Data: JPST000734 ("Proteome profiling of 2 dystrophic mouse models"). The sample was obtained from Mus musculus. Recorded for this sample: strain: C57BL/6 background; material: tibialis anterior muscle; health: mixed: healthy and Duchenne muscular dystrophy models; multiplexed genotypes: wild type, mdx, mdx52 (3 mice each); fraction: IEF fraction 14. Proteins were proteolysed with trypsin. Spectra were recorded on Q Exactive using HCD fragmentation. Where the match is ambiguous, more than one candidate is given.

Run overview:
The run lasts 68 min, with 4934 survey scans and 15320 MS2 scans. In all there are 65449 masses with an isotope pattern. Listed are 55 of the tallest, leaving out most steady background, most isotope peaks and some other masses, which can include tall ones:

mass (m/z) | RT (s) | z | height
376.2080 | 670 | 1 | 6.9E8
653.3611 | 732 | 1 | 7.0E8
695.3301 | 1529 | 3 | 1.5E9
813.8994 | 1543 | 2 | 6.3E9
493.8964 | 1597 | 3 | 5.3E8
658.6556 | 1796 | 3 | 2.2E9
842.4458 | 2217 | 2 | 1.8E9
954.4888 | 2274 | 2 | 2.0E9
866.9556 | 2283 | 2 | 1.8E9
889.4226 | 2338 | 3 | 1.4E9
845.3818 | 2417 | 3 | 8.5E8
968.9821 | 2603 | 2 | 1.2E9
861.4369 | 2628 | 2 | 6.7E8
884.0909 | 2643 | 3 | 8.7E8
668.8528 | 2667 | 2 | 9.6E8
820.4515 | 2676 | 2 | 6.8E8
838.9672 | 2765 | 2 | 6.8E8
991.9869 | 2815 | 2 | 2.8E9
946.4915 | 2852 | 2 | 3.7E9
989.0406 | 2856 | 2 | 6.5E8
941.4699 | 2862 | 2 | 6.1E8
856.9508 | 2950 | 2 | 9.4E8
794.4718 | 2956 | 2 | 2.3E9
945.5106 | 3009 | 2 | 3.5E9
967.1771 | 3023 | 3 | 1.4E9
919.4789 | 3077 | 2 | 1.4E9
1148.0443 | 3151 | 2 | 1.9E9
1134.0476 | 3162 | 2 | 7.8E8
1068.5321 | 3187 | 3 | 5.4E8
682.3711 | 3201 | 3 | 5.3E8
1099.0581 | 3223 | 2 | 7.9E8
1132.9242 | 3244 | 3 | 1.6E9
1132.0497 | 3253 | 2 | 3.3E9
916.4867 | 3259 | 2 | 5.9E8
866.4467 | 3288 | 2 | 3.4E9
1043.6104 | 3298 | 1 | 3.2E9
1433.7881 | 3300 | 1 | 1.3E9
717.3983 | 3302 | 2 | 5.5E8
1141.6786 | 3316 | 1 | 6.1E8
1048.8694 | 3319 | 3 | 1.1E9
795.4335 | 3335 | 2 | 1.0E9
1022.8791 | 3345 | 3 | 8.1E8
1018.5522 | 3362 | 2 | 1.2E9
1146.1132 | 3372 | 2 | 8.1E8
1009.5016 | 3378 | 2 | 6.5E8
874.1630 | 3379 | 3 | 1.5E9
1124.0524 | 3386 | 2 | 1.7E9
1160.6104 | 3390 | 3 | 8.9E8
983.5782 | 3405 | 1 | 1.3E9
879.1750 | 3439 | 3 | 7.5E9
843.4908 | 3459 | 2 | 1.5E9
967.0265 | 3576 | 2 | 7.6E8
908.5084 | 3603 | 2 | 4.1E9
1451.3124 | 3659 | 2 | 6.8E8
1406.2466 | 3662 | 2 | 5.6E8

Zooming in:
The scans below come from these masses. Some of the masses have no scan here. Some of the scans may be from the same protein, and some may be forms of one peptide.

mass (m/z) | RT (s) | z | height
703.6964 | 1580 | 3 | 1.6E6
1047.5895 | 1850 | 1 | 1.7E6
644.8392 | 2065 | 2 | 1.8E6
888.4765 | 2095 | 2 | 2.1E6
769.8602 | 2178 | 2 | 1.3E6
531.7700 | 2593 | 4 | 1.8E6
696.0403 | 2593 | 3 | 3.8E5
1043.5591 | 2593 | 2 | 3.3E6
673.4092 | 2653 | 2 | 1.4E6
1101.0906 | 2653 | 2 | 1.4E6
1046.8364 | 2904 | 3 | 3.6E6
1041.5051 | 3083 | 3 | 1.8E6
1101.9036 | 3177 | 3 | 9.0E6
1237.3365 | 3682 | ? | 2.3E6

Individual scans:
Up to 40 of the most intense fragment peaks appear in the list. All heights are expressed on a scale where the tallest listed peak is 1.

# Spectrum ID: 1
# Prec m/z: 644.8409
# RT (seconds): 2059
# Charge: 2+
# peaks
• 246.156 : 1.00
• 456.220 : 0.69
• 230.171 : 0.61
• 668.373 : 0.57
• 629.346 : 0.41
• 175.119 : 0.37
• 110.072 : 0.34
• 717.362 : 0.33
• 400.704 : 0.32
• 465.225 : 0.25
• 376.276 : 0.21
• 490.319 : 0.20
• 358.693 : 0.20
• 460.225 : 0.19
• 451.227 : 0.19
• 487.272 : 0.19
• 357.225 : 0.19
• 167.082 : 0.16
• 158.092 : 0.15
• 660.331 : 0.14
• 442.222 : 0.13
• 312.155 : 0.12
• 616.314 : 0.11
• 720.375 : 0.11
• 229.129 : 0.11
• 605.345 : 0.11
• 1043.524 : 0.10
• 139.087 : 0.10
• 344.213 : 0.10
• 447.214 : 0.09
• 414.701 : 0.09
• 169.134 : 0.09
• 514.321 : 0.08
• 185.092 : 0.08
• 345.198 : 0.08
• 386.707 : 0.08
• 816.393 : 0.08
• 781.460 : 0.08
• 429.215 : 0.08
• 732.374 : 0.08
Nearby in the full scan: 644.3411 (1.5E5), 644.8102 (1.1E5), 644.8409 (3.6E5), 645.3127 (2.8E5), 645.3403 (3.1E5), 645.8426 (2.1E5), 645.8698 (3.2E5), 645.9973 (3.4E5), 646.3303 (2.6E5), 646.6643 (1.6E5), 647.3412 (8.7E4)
Fragment assignments: {"y(1)+ +R": 175.119, "y(2)+ +A": 246.156, "y(6)+": 660.331, "b(1)+ +(+229.16)-N": 344.213, "b(3)+ +GL": 514.321, "b(4)+ +D": 629.346, "b(8)+": 1043.524, "y(1)-NH3+": 158.092, "y(2)-NH3+": 229.129, "tag ion": 230.171}
Match: (+229.16)-NGLDLGEDAR
Conf.: 99%
Next best: none found

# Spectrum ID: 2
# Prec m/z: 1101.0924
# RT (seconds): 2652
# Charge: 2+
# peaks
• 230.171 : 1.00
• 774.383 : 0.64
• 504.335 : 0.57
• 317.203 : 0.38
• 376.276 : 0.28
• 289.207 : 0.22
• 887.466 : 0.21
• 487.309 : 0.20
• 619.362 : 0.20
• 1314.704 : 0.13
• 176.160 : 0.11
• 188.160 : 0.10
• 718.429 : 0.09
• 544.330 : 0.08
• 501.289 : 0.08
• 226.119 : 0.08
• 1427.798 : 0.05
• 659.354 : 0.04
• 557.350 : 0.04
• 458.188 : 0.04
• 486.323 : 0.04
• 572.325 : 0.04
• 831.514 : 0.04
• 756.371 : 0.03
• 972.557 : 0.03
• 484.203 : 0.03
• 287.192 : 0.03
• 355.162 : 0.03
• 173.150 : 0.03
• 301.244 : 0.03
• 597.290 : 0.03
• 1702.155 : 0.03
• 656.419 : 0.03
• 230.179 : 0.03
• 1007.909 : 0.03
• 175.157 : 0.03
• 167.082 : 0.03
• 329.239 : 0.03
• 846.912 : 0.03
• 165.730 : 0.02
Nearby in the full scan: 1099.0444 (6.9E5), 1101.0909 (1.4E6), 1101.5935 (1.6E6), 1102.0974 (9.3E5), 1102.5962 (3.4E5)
Fragment assignments: {"y(1)+ +K(+229.16)": 376.276, "y(2)+ +Q": 504.335, "y(3)+ +D": 619.362, "y(4)+ +V": 718.429, "y(5)+ +L": 831.514, "y(9)+": 1314.704, "y(10)+ +L": 1427.798, "b(1)+ +(+229.16)-S": 317.203, "b(3)+ +PS": 501.289, "b(4)+ +A": 572.325, "b(5)+ +S": 659.354, "b(6)+ +D": 774.383, "b(7)+ +L": 887.466, "y(2)-H2O+": 486.323, "y(2)-NH3+": 487.309, "b(6)-H2O+": 756.371, "a(1)+": 289.207, "a(4)+": 544.330, "int PQ": 226.119, "int PQE": 355.162, "int PSASD": 458.188, "int PQEE": 484.203, "int PQEEL": 597.290, "tag ion": 230.171}
Match: (+229.16)-SPSASDLPQEELVDQK(+229.16)
Conf.: 99%
Next best: none found

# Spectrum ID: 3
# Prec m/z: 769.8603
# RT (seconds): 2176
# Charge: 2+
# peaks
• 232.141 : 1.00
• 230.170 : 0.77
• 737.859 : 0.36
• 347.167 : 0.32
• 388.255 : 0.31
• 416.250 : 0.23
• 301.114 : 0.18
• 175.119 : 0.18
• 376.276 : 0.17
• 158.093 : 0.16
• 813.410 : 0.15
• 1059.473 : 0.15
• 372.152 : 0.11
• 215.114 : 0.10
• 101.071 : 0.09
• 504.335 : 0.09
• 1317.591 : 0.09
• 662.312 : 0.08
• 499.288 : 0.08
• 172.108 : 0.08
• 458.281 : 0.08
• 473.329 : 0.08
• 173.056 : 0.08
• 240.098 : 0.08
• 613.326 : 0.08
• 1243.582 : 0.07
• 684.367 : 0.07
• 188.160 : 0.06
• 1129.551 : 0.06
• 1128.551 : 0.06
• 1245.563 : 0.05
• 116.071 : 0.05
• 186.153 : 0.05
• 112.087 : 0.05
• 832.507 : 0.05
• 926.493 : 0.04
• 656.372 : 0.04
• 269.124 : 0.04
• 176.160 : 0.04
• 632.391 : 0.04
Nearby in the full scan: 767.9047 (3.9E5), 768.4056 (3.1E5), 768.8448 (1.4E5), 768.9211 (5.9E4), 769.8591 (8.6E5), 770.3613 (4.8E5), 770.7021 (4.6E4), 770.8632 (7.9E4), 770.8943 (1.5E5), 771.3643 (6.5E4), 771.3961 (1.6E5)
Fragment assignments: {"y(1)+ +R": 175.119, "y(2)+ +G": 232.141, "y(3)+ +D": 347.167, "y(6)+ +LSD": 662.312, "b(1)+ +(+229.16)-W": 416.250, "y(1)-NH3+": 158.093, "y(2)-NH3+": 215.114, "y(11)-CH4SO+": 1059.473, "b(2)-CH4SO+": 499.288, "b(4)-CH4SO+": 613.326, "b(5)-CH4SO+": 684.367, "b(6)-CH4SO+": 813.410, "b(7)-CH4SO+": 926.493, "b(9)-CH4SO+": 1128.551, "b(10)-CH4SO+": 1243.582, "a(1)+": 388.255, "precursor-CH4SO++": 737.859, "int DG": 173.056, "Imm-R-NH3": 112.087, "tag ion": 230.170, "b(9)-CH4SO+ 13C": 1129.551}
Match: (+229.16)-WM(+15.99)GGAELSDDGR
Conf.: 90%
Next best: none found

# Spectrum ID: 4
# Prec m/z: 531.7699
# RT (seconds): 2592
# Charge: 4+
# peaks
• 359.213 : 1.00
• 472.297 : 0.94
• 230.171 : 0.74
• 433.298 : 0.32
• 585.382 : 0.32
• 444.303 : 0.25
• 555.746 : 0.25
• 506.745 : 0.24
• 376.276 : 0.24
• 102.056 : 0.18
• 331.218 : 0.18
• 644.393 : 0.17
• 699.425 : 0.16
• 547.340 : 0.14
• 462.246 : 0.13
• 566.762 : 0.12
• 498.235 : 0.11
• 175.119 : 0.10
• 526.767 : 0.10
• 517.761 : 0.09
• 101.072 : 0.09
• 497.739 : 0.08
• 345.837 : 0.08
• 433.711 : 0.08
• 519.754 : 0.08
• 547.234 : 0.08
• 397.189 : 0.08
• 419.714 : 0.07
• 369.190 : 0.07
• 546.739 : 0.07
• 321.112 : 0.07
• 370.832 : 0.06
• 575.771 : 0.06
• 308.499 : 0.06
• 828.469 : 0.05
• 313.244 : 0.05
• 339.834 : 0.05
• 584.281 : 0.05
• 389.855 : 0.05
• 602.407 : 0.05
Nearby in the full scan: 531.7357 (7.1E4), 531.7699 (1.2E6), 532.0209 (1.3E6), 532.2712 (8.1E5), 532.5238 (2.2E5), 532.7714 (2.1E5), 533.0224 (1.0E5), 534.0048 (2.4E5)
Fragment assignments: {"y(1)+ +K(+229.16)": 376.276, "y(2)+ +G": 433.298, "y(3)+ +N": 547.340, "y(4)+ +P": 644.393, "y(7)++ +E(+37.95)IQ": 526.767, "y(8)++ +D": 584.281, "b(1)+ +(+229.16)-E": 359.213, "b(2)+ +I": 472.297, "b(3)+ +L": 585.382, "b(4)+ +N": 699.425, "b(5)+ +E": 828.469, "y(7)-H2O++": 517.761, "y(8)-NH3++": 575.771, "a(1)+": 331.218, "a(2)+": 444.303, "Imm-Q": 101.072, "Imm-E": 102.056, "tag ion": 230.171}
Match: (+229.16)-EILNEEDEIQPNGK(+229.16) with a calcium ion in place of two protons (+37.947 Da) (unlocalised)
Conf.: 90%
Next best: none found

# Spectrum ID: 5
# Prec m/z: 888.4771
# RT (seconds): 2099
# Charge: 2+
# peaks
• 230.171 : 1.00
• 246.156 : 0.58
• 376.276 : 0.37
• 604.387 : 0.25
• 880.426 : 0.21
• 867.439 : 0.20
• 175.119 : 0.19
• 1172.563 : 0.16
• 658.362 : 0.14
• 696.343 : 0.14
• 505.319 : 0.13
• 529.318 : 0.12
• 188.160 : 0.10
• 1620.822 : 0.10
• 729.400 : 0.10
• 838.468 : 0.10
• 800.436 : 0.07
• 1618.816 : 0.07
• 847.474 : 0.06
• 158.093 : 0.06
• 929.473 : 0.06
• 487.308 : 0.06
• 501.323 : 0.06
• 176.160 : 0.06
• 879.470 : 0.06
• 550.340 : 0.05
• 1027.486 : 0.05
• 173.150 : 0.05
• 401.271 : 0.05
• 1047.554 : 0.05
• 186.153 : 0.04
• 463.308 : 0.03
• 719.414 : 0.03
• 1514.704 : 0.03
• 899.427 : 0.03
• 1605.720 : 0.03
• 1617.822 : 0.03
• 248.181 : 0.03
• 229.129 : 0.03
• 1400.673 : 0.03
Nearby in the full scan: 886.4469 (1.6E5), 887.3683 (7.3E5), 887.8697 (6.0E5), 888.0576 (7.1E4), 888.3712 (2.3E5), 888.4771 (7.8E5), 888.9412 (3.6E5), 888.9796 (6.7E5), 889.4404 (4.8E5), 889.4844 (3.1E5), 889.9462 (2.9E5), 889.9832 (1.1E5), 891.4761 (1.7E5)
Fragment assignments: {"y(1)+ +K(+229.16)": 376.276, "y(2)+ +E": 505.319, "y(3)+ +V": 604.387, "y(4)+ +D": 719.414, "y(5)+ +Q": 847.474, "y(7)+ +AE": 1047.554, "b(2)+ +(+229.16)-AK(+100.02)": 529.318, "b(3)+ +E": 658.362, "b(4)+ +A": 729.400, "b(5)+ +A": 800.436, "b(6)+ +E": 929.473, "b(8)+ +QD": 1172.563, "b(10)+ +VE": 1400.673, "y(2)-H2O+": 487.308, "a(2)+": 501.323, "precursor-H2O++": 879.470, "tag ion": 230.171}
Match: (+229.16)-AK(+100.02)EAAEQDVEK(+229.16)
Conf.: 90%
Next best: none found

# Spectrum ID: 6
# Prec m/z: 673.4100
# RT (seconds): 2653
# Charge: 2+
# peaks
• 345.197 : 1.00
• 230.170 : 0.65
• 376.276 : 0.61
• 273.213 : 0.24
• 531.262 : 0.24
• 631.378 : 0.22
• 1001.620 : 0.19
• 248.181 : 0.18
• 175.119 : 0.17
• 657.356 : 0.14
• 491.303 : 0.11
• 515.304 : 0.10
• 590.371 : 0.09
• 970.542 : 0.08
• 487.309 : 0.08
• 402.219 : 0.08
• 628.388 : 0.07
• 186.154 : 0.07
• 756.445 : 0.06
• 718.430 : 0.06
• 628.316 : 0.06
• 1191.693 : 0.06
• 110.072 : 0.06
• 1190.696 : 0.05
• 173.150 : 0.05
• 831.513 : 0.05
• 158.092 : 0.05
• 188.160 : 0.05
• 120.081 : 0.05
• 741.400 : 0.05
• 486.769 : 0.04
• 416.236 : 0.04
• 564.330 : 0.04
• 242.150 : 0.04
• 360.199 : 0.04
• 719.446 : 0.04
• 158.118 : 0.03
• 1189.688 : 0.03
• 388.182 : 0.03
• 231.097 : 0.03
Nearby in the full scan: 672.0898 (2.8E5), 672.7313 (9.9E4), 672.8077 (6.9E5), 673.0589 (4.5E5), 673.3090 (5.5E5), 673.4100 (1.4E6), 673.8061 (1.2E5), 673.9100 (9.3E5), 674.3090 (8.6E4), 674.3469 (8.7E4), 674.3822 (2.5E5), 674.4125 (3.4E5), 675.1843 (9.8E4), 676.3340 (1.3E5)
Fragment assignments: {"y(1)+ +K(+229.16)": 376.276, "y(2)+ +D": 491.303, "y(3)+ +V": 590.371, "y(4)+ +Q": 718.430, "y(5)+ +L": 831.513, "y(7)+ +GI": 1001.620, "b(1)+ +(+229.16)-N(+0.98)": 345.197, "b(2)+ +G": 402.219, "b(3)+ +I": 515.304, "b(4)+ +L": 628.388, "b(5)+ +Q": 756.445, "b(7)+ +VD": 970.542, "a(3)+": 487.309, "int LQ": 242.150, "tag ion": 230.170}
Match: (+229.16)-N(+0.98)GILQVDK(+229.16)
Conf.: 99%
Next best: none found

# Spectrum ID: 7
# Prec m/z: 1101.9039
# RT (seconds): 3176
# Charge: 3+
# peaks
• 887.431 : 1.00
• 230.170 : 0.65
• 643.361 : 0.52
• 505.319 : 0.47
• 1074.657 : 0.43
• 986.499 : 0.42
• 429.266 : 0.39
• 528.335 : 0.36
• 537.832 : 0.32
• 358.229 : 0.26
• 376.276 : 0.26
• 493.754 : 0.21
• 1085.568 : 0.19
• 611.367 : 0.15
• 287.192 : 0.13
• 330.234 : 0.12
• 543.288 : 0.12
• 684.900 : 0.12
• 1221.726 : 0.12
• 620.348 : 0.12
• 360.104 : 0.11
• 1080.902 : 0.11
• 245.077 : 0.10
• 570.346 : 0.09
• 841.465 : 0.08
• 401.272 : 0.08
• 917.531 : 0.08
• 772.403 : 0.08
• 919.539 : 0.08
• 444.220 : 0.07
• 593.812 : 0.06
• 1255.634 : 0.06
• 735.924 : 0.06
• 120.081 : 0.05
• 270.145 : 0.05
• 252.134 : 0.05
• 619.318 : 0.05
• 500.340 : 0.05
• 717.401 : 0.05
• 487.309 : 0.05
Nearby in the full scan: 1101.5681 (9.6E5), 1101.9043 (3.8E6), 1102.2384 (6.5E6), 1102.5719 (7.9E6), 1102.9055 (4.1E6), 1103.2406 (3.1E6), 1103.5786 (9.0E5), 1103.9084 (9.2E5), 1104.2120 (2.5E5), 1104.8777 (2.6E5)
Fragment assignments: {"y(1)+ +K(+229.16)": 376.276, "y(2)+ +E": 505.319, "y(3)+ +D": 620.348, "y(5)+ +PK(+229.16)": 1074.657, "y(5)++": 537.832, "y(6)+ +F": 1221.726, "y(6)++": 611.367, "y(7)++ +F": 684.900, "b(1)+ +(+229.16)-G": 287.192, "b(2)+ +A": 358.229, "b(3)+ +A": 429.266, "b(4)+ +V": 528.335, "b(5)+ +D": 643.361, "b(6)+ +E": 772.403, "b(7)+ +D": 887.431, "b(8)+ +V": 986.499, "b(9)+ +V": 1085.568, "y(2)-H2O+": 487.309, "b(11)-H2O+": 1255.634, "a(2)+": 330.234, "a(3)+": 401.272, "a(4)+": 500.340, "int DE": 245.077, "int DED": 360.104, "int PK(+229.16)D": 570.346, "Imm-F": 120.081, "tag ion": 230.170}
Match: (+229.16)-GAAVDEDVVTSVADEM(+15.99)TFFPK(+229.16)DEK(+229.16)
Conf.: 99%
Next best: none found

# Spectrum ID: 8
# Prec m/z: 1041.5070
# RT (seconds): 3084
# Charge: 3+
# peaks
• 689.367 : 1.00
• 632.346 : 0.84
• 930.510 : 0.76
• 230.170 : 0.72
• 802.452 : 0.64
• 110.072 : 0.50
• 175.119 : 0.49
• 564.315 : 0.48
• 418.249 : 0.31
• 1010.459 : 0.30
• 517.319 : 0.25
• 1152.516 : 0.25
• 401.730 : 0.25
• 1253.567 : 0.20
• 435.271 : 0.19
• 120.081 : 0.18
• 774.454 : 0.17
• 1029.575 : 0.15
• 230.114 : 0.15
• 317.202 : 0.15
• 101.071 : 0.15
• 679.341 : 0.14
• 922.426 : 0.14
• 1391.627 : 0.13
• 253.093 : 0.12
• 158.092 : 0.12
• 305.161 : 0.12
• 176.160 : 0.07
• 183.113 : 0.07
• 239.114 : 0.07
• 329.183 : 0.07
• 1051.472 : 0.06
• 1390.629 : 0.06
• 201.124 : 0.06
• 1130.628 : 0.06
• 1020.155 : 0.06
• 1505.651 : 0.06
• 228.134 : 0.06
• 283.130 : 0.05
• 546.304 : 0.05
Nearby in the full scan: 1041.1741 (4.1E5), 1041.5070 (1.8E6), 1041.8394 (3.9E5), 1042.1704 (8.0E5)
Fragment assignments: {"y(1)+ +R": 175.119, "y(3)+ +LF": 435.271, "y(4)+ +E": 564.315, "y(5)+ +D": 679.341, "y(7)+ +NE": 922.426, "y(8)+ +E": 1051.472, "y(9)+ +T": 1152.516, "y(10)+ +T": 1253.567, "y(11)+ +H": 1390.629, "y(12)+ +D": 1505.651, "b(1)+ +(+229.16)-S": 317.202, "b(2)+ +T": 418.249, "b(3)+ +V": 517.319, "b(4)+ +D": 632.346, "b(5)+ +G": 689.367, "b(6)+ +L": 802.452, "b(7)+ +Q": 930.510, "b(8)+ +V": 1029.575, "b(9)+ +T": 1130.628, "y(1)-NH3+": 158.092, "y(2)-NH3+": 305.161, "y(4)-H2O+": 546.304, "a(6)+": 774.454, "int TV-H2O": 183.113, "int TV": 201.124, "int QV": 228.134, "int TQ": 230.114, "int HT": 239.114, "int DH": 253.093, "int QVT": 329.183, "Imm-Q": 101.071, "Imm-H": 110.072, "Imm-F": 120.081, "tag ion": 230.170, "y(11)+ 13C": 1391.627}
Match: (+229.16)-STVDGLQVTQLNMDHTTENEDELFR isolated at M+1
Conf.: 99%
Next best: none found

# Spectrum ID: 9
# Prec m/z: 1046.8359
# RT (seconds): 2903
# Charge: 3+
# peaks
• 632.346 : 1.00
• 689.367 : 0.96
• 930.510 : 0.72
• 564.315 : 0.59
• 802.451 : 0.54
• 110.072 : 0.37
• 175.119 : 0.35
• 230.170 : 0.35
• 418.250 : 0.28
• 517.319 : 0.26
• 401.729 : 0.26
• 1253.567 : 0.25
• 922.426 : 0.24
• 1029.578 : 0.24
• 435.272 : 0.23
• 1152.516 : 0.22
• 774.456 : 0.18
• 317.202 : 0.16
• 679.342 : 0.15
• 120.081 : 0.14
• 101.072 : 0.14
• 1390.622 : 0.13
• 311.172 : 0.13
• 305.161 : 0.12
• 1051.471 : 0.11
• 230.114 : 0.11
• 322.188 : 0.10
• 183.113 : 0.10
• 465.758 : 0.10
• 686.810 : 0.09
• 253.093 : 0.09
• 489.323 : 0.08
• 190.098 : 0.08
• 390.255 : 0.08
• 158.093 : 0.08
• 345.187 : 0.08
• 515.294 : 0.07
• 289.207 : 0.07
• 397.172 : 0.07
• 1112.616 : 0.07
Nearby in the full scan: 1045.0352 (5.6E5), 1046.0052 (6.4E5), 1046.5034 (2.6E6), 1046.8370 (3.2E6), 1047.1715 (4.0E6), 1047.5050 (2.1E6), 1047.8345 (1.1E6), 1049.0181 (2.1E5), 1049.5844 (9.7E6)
Fragment assignments: {"y(1)+ +R": 175.119, "y(2)+ +F": 322.188, "y(3)+ +L": 435.272, "y(4)+ +E": 564.315, "y(5)+ +D": 679.342, "y(7)+ +NE": 922.426, "y(8)+ +E": 1051.471, "y(9)+ +T": 1152.516, "y(10)+ +T": 1253.567, "y(11)+ +H": 1390.622, "b(1)+ +(+229.16)-S": 317.202, "b(2)+ +T": 418.250, "b(3)+ +V": 517.319, "b(4)+ +D": 632.346, "b(5)+ +G": 689.367, "b(6)+ +L": 802.451, "b(7)+ +Q": 930.510, "b(8)+ +V": 1029.578, "y(1)-NH3+": 158.093, "y(2)-NH3+": 305.161, "y(11)-H2O++": 686.810, "b(9)-H2O+": 1112.616, "a(1)+": 289.207, "a(2)+": 390.255, "a(3)+": 489.323, "a(6)+": 774.456, "int TQ": 230.114, "int DH": 253.093, "Imm-Q": 101.072, "Imm-H": 110.072, "Imm-F": 120.081, "tag ion": 230.170}
Match: (+229.16)-STVDGLQVTQLNM(+15.99)DHTTENEDELFR isolated at M+1
Conf.: 98%
Next best: none found

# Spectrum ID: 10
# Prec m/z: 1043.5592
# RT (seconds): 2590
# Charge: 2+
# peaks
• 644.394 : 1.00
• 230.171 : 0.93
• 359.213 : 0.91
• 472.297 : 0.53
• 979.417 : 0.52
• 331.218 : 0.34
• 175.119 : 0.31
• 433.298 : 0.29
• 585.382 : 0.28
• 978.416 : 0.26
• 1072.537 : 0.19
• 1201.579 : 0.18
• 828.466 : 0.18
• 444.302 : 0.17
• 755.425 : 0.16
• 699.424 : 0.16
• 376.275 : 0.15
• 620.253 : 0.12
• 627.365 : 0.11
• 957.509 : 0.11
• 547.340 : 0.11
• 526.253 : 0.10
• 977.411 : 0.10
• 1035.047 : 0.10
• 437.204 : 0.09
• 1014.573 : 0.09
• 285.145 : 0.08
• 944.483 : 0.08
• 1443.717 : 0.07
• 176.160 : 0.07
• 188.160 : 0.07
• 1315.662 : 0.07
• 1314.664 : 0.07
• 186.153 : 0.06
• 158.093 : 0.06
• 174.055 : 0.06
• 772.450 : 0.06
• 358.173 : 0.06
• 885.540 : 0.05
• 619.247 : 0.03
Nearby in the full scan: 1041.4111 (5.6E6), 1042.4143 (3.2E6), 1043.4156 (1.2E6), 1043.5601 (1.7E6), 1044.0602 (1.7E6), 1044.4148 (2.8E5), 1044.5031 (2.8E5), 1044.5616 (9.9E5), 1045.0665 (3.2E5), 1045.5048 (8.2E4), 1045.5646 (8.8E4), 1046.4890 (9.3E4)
Against scan 4, the neutral mass is about 37.95 Da lighter. The peaks in common include scan 4's b(2)+, b(3)+, b(4)+, b(5)+, y(1)+, y(2)+, y(3)+ and y(4)+.
Fragment assignments: {"y(1)+ +K(+229.16)": 376.275, "y(2)+ +G": 433.298, "y(3)+ +N": 547.340, "y(4)+ +P": 644.394, "y(5)+ +Q": 772.450, "y(6)+ +I": 885.540, "y(7)+ +E": 1014.573, "b(1)+ +(+229.16)-E": 359.213, "b(2)+ +I": 472.297, "b(3)+ +L": 585.382, "b(4)+ +N": 699.424, "b(5)+ +E": 828.466, "b(6)+ +E": 957.509, "b(7)+ +D": 1072.537, "b(8)+ +E": 1201.579, "b(9)+ +I": 1314.664, "y(4)-NH3+": 627.365, "y(5)-NH3+": 755.425, "a(1)+": 331.218, "a(2)+": 444.302, "precursor-NH3++": 1035.047, "tag ion": 230.171, "b(9)+ 13C": 1315.662}
Match: (+229.16)-EILNEEDEIQPNGK(+229.16)
Conf.: 99%
Next best: none found

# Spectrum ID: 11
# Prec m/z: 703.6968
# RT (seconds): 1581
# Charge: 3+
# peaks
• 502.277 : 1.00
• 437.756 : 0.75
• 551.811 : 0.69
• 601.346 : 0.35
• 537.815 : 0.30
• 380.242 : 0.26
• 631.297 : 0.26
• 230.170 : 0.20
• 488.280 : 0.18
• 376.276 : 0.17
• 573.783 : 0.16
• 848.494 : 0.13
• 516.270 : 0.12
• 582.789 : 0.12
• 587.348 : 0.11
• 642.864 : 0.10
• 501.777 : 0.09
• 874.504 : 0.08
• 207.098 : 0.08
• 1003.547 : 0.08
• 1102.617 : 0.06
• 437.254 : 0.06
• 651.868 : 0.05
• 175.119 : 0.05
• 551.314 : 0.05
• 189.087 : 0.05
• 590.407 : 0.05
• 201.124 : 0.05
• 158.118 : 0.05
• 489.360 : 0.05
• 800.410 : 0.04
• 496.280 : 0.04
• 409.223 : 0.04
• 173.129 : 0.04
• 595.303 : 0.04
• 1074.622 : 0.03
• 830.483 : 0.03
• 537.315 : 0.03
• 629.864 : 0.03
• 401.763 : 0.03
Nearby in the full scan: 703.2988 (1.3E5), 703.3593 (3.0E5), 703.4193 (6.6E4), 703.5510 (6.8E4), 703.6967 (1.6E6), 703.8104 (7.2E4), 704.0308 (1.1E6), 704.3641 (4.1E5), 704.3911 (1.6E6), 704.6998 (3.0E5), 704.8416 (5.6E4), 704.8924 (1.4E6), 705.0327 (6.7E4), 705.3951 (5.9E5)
Fragment assignments: {"y(1)+ +K(+229.16)": 376.276, "y(2)+ +I": 489.360, "y(3)+ +T": 590.407, "y(5)+ +EE": 848.494, "b(6)++": 409.223, "b(8)++ +VD": 516.270, "b(9)++ +D": 573.783, "b(10)++ +N(+0.98)": 631.297, "y(5)-H2O+": 830.483, "b(6)-NH3+": 800.410, "tag ion": 230.170}
Match: (+229.16)-GETSGRVDDN(+0.98)EETIK(+229.16)
Conf.: 99%
Next best: none found

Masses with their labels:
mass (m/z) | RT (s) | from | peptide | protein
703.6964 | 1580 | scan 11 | (+229.16)-GETSGRVDDN(+0.98)EETIK(+229.16) | Ak1
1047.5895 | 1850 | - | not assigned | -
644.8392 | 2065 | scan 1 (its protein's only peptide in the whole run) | (+229.16)-NGLDLGEDAR | Mybpc3 (rests on one peptide)
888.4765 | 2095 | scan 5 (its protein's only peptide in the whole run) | (+229.16)-AK(+100.02)EAAEQDVEK(+229.16) | Rpl13 (rests on one peptide)
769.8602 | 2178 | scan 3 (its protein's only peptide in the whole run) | (+229.16)-WM(+15.99)GGAELSDDGR | Prep (rests on one peptide)
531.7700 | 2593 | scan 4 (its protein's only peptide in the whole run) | (+229.16)-EILNEEDEIQPNGK(+229.16) plus a calcium ion in place of two protons (+37.947 Da), site not determined | Acsl3 (rests on one peptide)
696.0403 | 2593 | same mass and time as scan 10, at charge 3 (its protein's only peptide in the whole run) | (+229.16)-EILNEEDEIQPNGK(+229.16) | Acsl3 (rests on one peptide)
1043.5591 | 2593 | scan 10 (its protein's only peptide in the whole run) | (+229.16)-EILNEEDEIQPNGK(+229.16) | Acsl3 (rests on one peptide)
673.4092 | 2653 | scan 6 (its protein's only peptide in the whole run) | (+229.16)-N(+0.98)GILQVDK(+229.16) | Egflam (rests on one peptide)
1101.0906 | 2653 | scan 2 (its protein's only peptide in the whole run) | (+229.16)-SPSASDLPQEELVDQK(+229.16) | Cfi (rests on one peptide)
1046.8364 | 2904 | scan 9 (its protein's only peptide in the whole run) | (+229.16)-STVDGLQVTQLNM(+15.99)DHTTENEDELFR isolated at M+1 | Tab1 (rests on one peptide)
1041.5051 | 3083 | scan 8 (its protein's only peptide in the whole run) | (+229.16)-STVDGLQVTQLNMDHTTENEDELFR isolated at M+1 | Tab1 (rests on one peptide)
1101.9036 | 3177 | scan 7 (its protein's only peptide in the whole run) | (+229.16)-GAAVDEDVVTSVADEM(+15.99)TFFPK(+229.16)DEK(+229.16) | Tor1b (rests on one peptide)
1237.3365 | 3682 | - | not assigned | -